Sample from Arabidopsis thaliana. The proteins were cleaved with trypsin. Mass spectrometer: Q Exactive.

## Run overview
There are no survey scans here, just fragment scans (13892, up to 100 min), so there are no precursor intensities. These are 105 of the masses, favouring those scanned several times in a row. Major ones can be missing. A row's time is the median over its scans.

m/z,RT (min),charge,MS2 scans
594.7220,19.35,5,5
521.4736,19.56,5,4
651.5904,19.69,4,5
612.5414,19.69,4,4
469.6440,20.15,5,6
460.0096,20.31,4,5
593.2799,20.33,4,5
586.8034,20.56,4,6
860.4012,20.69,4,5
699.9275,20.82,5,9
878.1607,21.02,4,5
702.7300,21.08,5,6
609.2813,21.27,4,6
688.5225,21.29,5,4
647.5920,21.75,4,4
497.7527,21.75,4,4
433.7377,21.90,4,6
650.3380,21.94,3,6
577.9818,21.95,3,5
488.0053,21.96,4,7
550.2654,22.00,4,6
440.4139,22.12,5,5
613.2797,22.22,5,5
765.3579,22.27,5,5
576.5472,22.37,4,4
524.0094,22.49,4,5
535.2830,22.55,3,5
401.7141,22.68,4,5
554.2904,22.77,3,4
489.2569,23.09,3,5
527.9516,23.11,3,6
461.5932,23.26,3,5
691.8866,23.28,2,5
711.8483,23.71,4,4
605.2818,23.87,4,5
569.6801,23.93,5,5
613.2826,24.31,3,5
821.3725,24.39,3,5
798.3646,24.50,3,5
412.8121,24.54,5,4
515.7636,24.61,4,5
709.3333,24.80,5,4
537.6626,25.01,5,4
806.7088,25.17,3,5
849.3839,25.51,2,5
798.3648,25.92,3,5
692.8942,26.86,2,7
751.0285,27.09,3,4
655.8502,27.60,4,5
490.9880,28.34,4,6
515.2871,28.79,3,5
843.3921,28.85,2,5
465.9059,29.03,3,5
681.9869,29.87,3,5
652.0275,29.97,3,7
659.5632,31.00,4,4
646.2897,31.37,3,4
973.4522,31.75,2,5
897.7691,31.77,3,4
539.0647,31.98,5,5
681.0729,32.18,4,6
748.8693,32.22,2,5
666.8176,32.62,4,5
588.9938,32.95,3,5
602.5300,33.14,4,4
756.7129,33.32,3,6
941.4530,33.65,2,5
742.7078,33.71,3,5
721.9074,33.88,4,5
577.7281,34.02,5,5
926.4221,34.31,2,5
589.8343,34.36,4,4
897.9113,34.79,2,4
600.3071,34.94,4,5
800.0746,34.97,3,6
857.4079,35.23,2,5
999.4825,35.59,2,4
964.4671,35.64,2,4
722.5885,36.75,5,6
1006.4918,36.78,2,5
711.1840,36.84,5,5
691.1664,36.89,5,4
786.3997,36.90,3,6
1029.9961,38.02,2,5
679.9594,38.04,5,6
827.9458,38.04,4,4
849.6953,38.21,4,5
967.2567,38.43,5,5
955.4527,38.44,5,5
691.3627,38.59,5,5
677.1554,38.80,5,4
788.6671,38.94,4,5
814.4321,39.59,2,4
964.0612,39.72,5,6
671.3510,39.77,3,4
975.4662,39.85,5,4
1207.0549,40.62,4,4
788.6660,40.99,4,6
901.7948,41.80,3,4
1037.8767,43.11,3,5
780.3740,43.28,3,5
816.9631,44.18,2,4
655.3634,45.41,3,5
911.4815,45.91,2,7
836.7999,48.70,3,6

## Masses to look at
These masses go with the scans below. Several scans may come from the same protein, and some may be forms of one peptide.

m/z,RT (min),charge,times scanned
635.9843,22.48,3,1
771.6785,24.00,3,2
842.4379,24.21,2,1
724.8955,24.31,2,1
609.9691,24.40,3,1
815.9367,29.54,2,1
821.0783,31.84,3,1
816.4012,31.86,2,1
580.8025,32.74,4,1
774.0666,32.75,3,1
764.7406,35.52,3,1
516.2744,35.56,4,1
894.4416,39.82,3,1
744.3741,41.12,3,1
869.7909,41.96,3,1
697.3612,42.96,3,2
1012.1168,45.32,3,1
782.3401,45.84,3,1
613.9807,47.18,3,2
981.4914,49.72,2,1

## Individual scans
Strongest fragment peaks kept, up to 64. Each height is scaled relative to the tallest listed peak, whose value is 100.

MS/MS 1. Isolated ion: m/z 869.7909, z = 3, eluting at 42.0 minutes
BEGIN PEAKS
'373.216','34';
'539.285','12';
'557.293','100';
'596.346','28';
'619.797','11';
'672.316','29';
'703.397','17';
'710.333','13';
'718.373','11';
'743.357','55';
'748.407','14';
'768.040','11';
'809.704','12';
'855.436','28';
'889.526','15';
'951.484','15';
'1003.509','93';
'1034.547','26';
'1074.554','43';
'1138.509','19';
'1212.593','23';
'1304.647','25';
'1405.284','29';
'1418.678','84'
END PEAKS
Annotation:
557.293	y5
672.316	y6 +D
743.357	y7 +A
1003.509	y9 +FL
1074.554	y10 +A
1304.647	y12 +TE
1034.547	b10
539.285	y5-H2O
Proposed peptide: SVEPAPKDPILGVTEAFLADPSPEK
P(correct): 0.90
Protein: Aspartate aminotransferase, mitochondrial (ASP1, P46643)

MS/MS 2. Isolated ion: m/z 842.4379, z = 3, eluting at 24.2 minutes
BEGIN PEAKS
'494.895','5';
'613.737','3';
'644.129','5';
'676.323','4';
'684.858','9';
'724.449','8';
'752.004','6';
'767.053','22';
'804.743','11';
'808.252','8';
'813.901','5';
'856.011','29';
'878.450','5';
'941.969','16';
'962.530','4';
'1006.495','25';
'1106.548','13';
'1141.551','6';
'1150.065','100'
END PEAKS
Annotation:
724.449	y6
684.858	y12 2+
813.901	y14 2+ +EE
941.969	y16 2+ +QK
1006.495	y17 2+ +E
1106.548	y19 2+ +SI
1150.065	y20 2+ +S
767.053	y20 3+
804.743	y21 3+ +I
1141.551	y20-NH3 2+
Proposed peptide: IISSIEQKEESRGNDDHVSLIR
P(correct): 0.90
Protein: 14-3-3-like protein GF14 chi (GRF1, P42643)

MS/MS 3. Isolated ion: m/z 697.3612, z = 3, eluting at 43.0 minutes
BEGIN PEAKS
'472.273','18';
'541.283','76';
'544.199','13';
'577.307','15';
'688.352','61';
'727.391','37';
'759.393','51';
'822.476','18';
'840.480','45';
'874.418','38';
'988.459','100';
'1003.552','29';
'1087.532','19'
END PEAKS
Annotation:
541.283	y5
688.352	y6 +F
759.393	y7 +A
874.418	y8 +D
988.459	y9 +N
1087.532	y10 +V
727.391	b7
840.480	b8 +L
1003.552	b9 +Y
822.476	b8-H2O
Proposed peptide: [+27.9949]-KLASLADLYVNDAFGTAHR
P(correct): 0.30
Other candidates: KLAS[+27.9949]LADLYVNDAFGTAHR (prob. 0.05)
The doubt is over which residue is modified.
Protein: Phosphoglycerate kinase 1, chloroplastic (PGK1, Q9LD57) (or a close relative), if the peptide is right

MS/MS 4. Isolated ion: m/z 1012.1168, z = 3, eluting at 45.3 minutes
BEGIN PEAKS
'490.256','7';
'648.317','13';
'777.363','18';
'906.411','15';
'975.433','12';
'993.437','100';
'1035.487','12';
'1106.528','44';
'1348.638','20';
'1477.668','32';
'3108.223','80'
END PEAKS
Annotation:
490.256	y4
648.317	y6 +AS
777.363	y7 +E
906.411	y8 +E
993.437	y9 +S
1106.528	y10 +L
1348.638	y12 +NQ
1477.668	y13 +E
975.433	y9-H2O
Proposed peptide: SGVYWSWNNASASFENQLSEEASDVEK
P(correct): 0.90
Protein: Protochlorophyllide reductase B, chloroplastic (PORB, P21218)

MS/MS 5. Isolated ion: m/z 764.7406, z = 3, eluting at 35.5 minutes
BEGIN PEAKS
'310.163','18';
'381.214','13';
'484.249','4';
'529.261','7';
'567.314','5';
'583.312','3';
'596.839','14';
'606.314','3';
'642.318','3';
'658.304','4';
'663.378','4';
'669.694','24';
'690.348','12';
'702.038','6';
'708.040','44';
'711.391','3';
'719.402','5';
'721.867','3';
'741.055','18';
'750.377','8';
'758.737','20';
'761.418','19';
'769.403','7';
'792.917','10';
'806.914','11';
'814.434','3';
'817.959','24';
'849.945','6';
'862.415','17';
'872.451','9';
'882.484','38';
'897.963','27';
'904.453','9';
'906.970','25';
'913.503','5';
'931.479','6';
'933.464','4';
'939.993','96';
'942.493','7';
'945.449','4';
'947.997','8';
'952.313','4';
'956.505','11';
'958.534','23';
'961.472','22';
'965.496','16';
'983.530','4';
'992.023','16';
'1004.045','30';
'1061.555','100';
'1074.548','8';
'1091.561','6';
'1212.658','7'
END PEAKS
Annotation:
381.214	y3 +AYK
567.314	y5 +SV
596.839	y10 2+
761.418	y13 2+ +TVE
817.959	y14 2+ +L
882.484	y15 2+ +E
939.993	y16 2+ +D
1004.045	y17 2+ +K
669.694	y17 3+
1061.555	y18 2+ +D
708.040	y18 3+
529.261	b5
658.304	b6 +E
750.377	b13 2+
806.914	b14 2+ +L
906.970	b16 2+ +LS
956.505	b17 2+ +V
992.023	b18 2+ +A
663.378	y6-NH3
931.479	y16-NH3 2+
897.963	b16-H2O 2+
947.997	b17-NH3 2+
758.737	p-H2O 3+
Proposed peptide: AVDKDELTVEERNLLSVAYK
P(correct): 0.99
Protein: 14-3-3-like protein GF14 chi (GRF1, P42643) (or a close relative)

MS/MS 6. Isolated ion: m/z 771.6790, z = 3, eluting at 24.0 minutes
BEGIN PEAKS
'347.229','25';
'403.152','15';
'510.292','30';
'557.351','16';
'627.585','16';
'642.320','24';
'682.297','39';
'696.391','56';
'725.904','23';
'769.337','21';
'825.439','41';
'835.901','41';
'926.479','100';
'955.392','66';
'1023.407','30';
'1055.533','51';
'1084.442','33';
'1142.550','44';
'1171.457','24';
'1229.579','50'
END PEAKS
Annotation:
347.229	y3 +SLK
510.292	y4 +Y
696.391	y6 +SV
825.439	y7 +E
926.479	y8 +T
1055.533	y9 +E
1142.550	y10 +S
1229.579	y11 +S
682.297	b5
769.337	b6 +S
955.392	b8 +GE
1084.442	b9 +E
1171.457	b10 +S
Proposed peptide: LHC[+57.0215]QE[+14.0157]SGEESSETESVYSLK
P(correct): 0.80
Protein: Ubiquitin carboxyl-terminal hydrolase 6 (UBP6, Q949Y0), if the peptide is right

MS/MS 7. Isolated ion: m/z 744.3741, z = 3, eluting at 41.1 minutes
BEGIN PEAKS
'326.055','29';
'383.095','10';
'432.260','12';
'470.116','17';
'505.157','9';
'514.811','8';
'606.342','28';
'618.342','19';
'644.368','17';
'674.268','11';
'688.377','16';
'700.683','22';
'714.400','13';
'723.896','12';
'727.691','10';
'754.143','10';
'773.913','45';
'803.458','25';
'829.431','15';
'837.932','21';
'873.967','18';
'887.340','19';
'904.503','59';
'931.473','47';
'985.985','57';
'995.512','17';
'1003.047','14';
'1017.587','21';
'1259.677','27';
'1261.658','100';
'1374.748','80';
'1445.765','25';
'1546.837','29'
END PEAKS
Annotation:
432.260	y4
618.342	y5 +W
803.458	y7 +GK
904.503	y8 +T
1017.587	y9 +I
1261.658	y11 +DE
1374.748	y12 +I
1445.765	y13 +A
1546.837	y14 +T
773.913	y14 2+
837.932	y15 2+ +Q
714.400	y13-H2O 2+
829.431	y15-NH3 2+
985.985	y18-H2O 2+
Proposed peptide: NQQDAQTAIDEITGKWLGSR
P(correct): 0.99
Protein: Oligouridylate-binding protein 1B (UBP1B, Q9LQI9)

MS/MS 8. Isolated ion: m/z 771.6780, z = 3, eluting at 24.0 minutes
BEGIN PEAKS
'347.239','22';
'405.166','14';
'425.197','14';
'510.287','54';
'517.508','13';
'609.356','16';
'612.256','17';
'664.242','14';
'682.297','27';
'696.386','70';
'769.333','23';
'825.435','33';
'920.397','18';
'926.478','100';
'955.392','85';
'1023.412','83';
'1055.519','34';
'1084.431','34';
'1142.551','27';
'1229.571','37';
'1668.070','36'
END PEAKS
Annotation:
510.287	y4
609.356	y5 +V
696.386	y6 +S
825.435	y7 +E
926.478	y8 +T
1055.519	y9 +E
1142.551	y10 +S
1229.571	y11 +S
425.197	b3 +LHC[+71.0371]
682.297	b5 +QE
769.333	b6 +S
955.392	b8 +GE
1084.431	b9 +E
1023.412	y18-NH3 2+
405.166	b7-NH3 2+
Proposed peptide: LHC[+71.0371]QESGEESSETESVYSLK
P(correct): 0.70
Protein: Ubiquitin carboxyl-terminal hydrolase 6 (UBP6, Q949Y0), if the peptide is right

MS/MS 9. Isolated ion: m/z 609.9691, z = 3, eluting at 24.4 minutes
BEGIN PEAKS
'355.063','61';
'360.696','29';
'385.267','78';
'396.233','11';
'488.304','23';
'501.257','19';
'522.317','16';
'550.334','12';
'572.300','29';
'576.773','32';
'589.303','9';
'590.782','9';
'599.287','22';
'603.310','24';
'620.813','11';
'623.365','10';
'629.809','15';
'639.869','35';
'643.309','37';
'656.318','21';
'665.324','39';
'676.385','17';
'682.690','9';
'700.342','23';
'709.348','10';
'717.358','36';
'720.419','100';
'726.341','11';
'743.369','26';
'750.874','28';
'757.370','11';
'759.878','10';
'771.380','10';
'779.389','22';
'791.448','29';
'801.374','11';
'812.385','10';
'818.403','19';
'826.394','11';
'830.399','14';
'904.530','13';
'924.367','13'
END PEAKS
Annotation:
522.317	y4
623.365	y5 +T
720.419	y6 +P
791.448	y7 +A
396.233	y7 2+
904.530	y8 +L
629.809	y11 2+ +NSE[+23.9581]
665.324	y12 2+ +A
779.389	y14 2+ +DI
924.367	b9
620.813	y11-H2O 2+
656.318	y12-H2O 2+
818.403	b16-H2O 2+
Proposed peptide: AAQDIANSELAPTHPIR + an aluminium ion in place of three protons (+23.958 Da) (site open)
P(correct): 0.90
Protein: 14-3-3-like protein GF14 chi (GRF1, P42643)

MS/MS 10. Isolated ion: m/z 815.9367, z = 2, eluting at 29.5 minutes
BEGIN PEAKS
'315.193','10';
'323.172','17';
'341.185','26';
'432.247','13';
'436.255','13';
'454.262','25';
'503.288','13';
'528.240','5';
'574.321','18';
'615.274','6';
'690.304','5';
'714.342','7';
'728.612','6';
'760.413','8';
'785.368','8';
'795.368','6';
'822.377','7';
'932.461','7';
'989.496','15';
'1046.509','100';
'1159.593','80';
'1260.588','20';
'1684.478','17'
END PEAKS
Annotation:
432.247	y3 +VE[+57.0215]K
503.288	y4 +A
574.321	y5 +A
760.413	y7 +SV
932.461	y9 +GD
989.496	y10 +G
1046.509	y11 +G
1159.593	y12 +I
341.185	b4-H2O
454.262	b5-H2O
Proposed peptide: GVTTIIGGGDSVAAVE[+57.0215]K
P(correct): 0.60
Other candidates: GVTTIIGGGDSVAAVEK[+57.0215] (prob. 0.15)
The doubt is over which residue is modified.
Protein: Phosphoglycerate kinase 1, chloroplastic (PGK1, Q9LD57) (or a close relative), if the peptide is right

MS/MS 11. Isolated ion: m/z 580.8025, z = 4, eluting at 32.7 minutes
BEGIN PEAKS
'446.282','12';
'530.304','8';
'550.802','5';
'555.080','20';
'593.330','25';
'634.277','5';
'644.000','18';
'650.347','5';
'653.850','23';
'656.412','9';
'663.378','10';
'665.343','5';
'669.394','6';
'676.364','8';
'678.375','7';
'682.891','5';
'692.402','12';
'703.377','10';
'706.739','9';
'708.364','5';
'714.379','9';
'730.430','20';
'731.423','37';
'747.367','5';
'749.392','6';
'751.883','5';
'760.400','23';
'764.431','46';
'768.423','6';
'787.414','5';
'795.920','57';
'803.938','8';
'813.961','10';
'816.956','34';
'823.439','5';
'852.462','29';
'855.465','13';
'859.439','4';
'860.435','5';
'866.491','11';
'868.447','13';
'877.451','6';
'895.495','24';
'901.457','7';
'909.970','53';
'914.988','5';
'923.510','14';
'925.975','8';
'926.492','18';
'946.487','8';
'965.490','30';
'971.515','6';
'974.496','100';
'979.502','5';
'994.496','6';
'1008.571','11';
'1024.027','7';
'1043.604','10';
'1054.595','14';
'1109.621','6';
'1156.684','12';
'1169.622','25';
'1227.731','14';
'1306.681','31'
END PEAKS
Annotation:
593.330	y5
692.402	y6 +V
855.465	y7 +Y
926.492	y8 +A
1054.595	y9 +K
1169.622	y10 +D
1306.681	y11 +H
653.850	y11 2+
703.377	y12 2+ +V
760.400	y13 2+ +N
795.920	y14 2+ +A
852.462	y15 2+ +I
909.970	y16 2+ +D
974.496	y17 2+ +E
1024.027	y18 2+ +V
751.883	y13-NH3 2+
901.457	y16-NH3 2+
965.490	y17-H2O 2+
Proposed peptide: TATVEDIANVHDKAYVFGLEK
P(correct): 0.99
Protein: Histone deacetylase 14, chloroplastic (HDA14, Q941D6)

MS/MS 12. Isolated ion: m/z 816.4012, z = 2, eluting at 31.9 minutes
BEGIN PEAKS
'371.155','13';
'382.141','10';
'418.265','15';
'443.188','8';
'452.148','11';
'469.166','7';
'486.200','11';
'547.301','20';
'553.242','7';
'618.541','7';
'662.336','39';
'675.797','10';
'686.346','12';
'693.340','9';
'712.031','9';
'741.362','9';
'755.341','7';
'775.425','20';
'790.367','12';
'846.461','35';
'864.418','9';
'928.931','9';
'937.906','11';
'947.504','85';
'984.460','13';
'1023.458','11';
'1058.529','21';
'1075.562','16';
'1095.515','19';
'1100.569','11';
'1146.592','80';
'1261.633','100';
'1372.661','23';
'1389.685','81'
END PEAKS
Relative to scan 7, the neutral mass is about 599.31 Da lighter. Moved by the same mass: that scan's y9 to 418.265 (y4 here), y11 to 662.336 (y6 here), y12 to 775.425 (y7 here), y13 to 846.461 (y8 here), y14 to 947.504 (y9 here).
Annotation:
418.265	y4
547.301	y5 +E
662.336	y6 +D
775.425	y7 +I
846.461	y8 +A
947.504	y9 +T
1075.562	y10 +Q
1146.592	y11 +A
1261.633	y12 +D
1389.685	y13 +Q
486.200	b4
1058.529	y10-NH3
1372.661	y13-NH3
686.346	y13-H2O 2+
469.166	b4-NH3
443.188	internal-QQDA
Proposed peptide: NQQDAQTAIDEITGK
P(correct): 0.99
Protein: Oligouridylate-binding protein 1B (UBP1B, Q9LQI9)

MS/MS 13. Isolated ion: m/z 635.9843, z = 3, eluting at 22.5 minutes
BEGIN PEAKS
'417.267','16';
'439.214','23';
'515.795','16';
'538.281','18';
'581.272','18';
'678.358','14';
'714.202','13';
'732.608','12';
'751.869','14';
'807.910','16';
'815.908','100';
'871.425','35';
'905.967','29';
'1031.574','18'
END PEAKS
Annotation:
439.214	y3 +YEK
538.281	y4 +V
515.795	y8 2+
815.908	b13 2+
678.358	y11-NH3 2+
871.425	b14-H2O 2+
Proposed peptide: FQEENLDHNKIVYEK
P(correct): 0.90
Protein: Probable aldo-keto reductase 4 (At1g60710, Q93ZN2)

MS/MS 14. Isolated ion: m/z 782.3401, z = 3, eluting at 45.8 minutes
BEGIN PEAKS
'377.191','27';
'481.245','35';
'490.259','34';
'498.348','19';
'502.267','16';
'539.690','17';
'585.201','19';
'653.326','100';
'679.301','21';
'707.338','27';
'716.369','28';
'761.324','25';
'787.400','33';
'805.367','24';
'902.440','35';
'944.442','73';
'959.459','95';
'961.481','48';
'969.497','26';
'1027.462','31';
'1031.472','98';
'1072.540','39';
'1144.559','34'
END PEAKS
Annotation: nothing assigned
Proposed peptide: no reliable match

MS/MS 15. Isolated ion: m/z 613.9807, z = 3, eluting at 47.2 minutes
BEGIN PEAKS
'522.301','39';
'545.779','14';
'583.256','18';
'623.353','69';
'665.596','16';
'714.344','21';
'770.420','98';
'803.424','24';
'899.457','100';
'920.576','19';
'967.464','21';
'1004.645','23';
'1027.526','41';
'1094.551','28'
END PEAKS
Annotation:
522.301	y4
623.353	y5 +T
770.420	y6 +F
899.457	y7 +E
1027.526	y8 +Q
714.344	b7
Proposed peptide: AQNALSEVQEFTSFLR
P(correct): 0.90
Protein: Arogenate dehydratase 3, chloroplastic (ADT3, Q9ZUY3)

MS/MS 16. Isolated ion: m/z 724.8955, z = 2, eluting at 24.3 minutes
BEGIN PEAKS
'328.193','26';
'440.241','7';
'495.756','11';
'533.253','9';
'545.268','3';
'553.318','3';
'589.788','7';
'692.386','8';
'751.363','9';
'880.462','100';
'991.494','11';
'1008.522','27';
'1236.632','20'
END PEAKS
Annotation:
440.241	y3 +HQR
553.318	y4 +I
880.462	y7 +PTE
1008.522	y8 +Q
1236.632	y10 +DI
991.494	y8-NH3
495.756	y8-H2O 2+
Proposed peptide: VLDIQPTEIHQR
P(correct): 0.99
Protein: Fructose-1,6-bisphosphatase 1, chloroplastic (CFBP1, P25851)

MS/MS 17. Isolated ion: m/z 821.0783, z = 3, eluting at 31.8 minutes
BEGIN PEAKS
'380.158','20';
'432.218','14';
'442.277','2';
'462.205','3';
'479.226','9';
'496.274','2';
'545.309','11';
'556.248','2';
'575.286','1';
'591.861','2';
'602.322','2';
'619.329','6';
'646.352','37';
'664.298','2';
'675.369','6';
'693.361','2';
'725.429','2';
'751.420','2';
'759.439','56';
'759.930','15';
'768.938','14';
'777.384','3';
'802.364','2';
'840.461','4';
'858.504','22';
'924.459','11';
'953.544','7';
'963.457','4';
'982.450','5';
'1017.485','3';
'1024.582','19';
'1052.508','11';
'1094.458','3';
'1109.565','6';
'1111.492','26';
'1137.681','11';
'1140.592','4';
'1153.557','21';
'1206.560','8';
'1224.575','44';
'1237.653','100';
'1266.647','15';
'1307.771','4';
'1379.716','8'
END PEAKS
Annotation:
432.218	y4
545.309	y5 +I
646.352	y6 +T
759.439	y7 +I
858.504	y8 +V
1140.592	y11 +D[-18.0106]GQ
1237.653	y12 +P
619.329	y12 2+
982.450	b9
1111.492	b10 +E
556.248	b10 2+
1224.575	b11 +L
802.364	b15 2+
1094.458	b10-NH3
1206.560	b11-H2O
380.158	internal-PD[-18.0106]GQ
479.226	internal-PD[-18.0106]GQV
Proposed peptide: SSSSVEKNYELPD[-18.0106]GQVITIGAER
P(correct): 0.40
Protein: Actin-7 (ACT7, P53492), if the peptide is right

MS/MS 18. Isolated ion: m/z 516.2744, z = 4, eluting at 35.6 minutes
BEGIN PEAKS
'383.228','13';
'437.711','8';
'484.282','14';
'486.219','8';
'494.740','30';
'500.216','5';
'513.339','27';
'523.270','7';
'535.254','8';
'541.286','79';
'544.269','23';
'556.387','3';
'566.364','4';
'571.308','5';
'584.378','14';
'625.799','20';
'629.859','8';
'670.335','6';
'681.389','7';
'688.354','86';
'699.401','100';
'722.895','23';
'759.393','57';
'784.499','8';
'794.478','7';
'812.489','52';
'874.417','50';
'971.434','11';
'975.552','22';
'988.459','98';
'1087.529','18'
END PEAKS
Annotation:
541.286	y5
688.354	y6 +F
759.393	y7 +A
874.417	y8 +D
437.711	y8 2+
988.459	y9 +N
1087.529	y10 +V
544.269	y10 2+
625.799	y11 2+ +Y
513.339	b5
584.378	b6 +A
699.401	b7 +D
812.489	b8 +L
975.552	b9 +Y
523.270	y5-H2O
971.434	y9-NH3
486.219	y9-NH3 2+
383.228	b4-NH3
566.364	b6-H2O
681.389	b7-H2O
794.478	b8-H2O
784.499	a8
Proposed peptide: KLASLADLYVNDAFGTAHR
P(correct): 0.99
Protein: Phosphoglycerate kinase 1, chloroplastic (PGK1, Q9LD57) (or a close relative)

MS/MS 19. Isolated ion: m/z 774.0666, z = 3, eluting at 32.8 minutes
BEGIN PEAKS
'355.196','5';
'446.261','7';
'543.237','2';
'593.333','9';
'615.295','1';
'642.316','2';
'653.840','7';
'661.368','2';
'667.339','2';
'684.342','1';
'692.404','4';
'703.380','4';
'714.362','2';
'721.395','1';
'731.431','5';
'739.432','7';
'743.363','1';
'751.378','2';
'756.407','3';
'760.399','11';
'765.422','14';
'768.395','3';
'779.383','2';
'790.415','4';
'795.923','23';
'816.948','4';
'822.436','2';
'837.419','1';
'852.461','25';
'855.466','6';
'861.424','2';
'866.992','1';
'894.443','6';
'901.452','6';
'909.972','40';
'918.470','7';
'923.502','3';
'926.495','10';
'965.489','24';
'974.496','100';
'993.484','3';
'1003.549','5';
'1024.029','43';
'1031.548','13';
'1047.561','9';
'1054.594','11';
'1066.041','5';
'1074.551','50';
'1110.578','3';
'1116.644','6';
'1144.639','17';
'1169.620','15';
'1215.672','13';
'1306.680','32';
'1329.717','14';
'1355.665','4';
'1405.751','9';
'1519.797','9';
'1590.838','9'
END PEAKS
The same neutral mass as scan 11, at another charge and at about the same time. The peaks in common include that scan's y11 2+, y12 2+, y13 2+, y14 2+, y15 2+, y16 2+, y17 2+ and y18 2+.
Annotation:
446.261	y4
593.333	y5 +F
692.404	y6 +V
855.466	y7 +Y
926.495	y8 +A
1054.594	y9 +K
1169.620	y10 +D
1306.680	y11 +H
653.840	y11 2+
1405.751	y12 +V
703.380	y12 2+
1519.797	y13 +N
760.399	y13 2+
1590.838	y14 +A
795.923	y14 2+
852.461	y15 2+ +I
909.972	y16 2+ +D
974.496	y17 2+ +E
1024.029	y18 2+ +V
1074.551	y19 2+ +T
901.452	y16-NH3 2+
965.489	y17-H2O 2+
1066.041	y19-NH3 2+
355.196	b4-H2O
768.395	p-NH3 3+
Proposed peptide: TATVEDIANVHDKAYVFGLEK
P(correct): 0.99
Protein: Histone deacetylase 14, chloroplastic (HDA14, Q941D6)

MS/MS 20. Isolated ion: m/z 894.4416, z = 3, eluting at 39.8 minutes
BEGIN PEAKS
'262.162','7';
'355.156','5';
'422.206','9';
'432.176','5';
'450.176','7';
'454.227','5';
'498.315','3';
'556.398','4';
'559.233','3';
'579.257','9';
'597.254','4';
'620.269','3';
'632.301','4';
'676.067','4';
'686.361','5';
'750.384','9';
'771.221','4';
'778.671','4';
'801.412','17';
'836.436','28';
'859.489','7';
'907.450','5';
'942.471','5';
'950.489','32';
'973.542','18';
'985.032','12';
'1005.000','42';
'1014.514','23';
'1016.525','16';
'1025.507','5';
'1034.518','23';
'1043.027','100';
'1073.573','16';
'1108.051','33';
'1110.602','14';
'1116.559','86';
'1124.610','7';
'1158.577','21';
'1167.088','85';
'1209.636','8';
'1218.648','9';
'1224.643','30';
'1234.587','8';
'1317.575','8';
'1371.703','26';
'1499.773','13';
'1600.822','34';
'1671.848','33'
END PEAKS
Annotation:
859.489	y8
973.542	y9 +N
1110.602	y10 +H
1224.643	y11 +N
1371.703	y12 +F
686.361	y12 2+
1499.773	y13 +Q
750.384	y13 2+
1600.822	y14 +T
1671.848	y15 +A
836.436	y15 2+
950.489	y17 2+ +DI
1014.514	y18 2+ +Q
1043.027	y19 2+ +G
1116.559	y20 2+ +F
1167.088	y21 2+ +T
1034.518	y19-NH3 2+
1108.051	y20-NH3 2+
1158.577	y21-NH3 2+
579.257	b6-H2O
Proposed peptide: GAGYTFGQDIATQFNHNNGLSLISR
P(correct): 0.99
Protein: Serine/threonine-protein phosphatase PP2A-1 catalytic subunit (PP2A1, Q07099)

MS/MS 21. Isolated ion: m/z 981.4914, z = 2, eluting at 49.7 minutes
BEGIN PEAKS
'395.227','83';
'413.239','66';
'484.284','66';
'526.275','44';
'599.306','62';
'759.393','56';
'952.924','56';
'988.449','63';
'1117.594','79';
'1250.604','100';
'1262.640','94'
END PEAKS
Annotation:
759.393	y7
988.449	y9 +ND
1250.604	y11 +YV
413.239	b4
484.284	b5 +A
599.306	b6 +D
395.227	b4-H2O
Proposed peptide: [+27.9949]-LASLADLYVNDAFGTAHR
P(correct): 0.40
Protein: Phosphoglycerate kinase 1, chloroplastic (PGK1, Q9LD57) (or a close relative), if the peptide is right

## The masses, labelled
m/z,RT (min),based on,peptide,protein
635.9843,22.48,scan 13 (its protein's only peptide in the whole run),FQEENLDHNKIVYEK,At1g60710 (rests on one peptide)
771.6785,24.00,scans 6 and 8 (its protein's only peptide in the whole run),LHC[+57.0215]QE[+14.0157]SGEESSETESVYSLK (uncertain),"UBP6, if the peptide is right (rests on one peptide)"
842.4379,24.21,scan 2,IISSIEQKEESRGNDDHVSLIR,GRF1
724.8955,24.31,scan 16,VLDIQPTEIHQR,CFBP1
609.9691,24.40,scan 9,"AAQDIANSELAPTHPIR, carrying an aluminium ion in place of three protons (+23.958 Da) at an undetermined site",GRF1
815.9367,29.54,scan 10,GVTTIIGGGDSVAAVE[+57.0215]K (uncertain),"PGK1 (or a close relative), if the peptide is right"
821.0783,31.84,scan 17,SSSSVEKNYELPD[-18.0106]GQVITIGAER (only a guess),"ACT7, if the peptide is right"
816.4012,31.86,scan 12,NQQDAQTAIDEITGK,UBP1B
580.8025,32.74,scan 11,TATVEDIANVHDKAYVFGLEK,HDA14
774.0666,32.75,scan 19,TATVEDIANVHDKAYVFGLEK,HDA14
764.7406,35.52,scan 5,AVDKDELTVEERNLLSVAYK,GRF1 (or a close relative)
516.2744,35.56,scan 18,KLASLADLYVNDAFGTAHR,PGK1 (or a close relative)
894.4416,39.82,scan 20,GAGYTFGQDIATQFNHNNGLSLISR,PP2A1
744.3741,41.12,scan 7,NQQDAQTAIDEITGKWLGSR,UBP1B
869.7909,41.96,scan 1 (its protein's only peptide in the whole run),SVEPAPKDPILGVTEAFLADPSPEK,ASP1 (rests on one peptide)
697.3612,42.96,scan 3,[+27.9949]-KLASLADLYVNDAFGTAHR (only a guess),"PGK1 (or a close relative), if the peptide is right"
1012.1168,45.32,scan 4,SGVYWSWNNASASFENQLSEEASDVEK,PORB
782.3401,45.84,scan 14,no label,-
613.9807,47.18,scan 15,AQNALSEVQEFTSFLR,ADT3
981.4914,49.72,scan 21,[+27.9949]-LASLADLYVNDAFGTAHR (only a guess),"PGK1 (or a close relative), if the peptide is right"

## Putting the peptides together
- Scans 2, 5 and 9: 3 peptides of 14-3-3-like protein GF14 chi (GRF1, P42643). These scans cover residues 39-58, 70-91 and 162-178 of its 267 residues. 1 of the peptides could also come from a close relative.
- Scans 7 and 12: 2 peptides of Oligouridylate-binding protein 1B (UBP1B, Q9LQI9). These scans cover residues 189-208 of its 419 residues.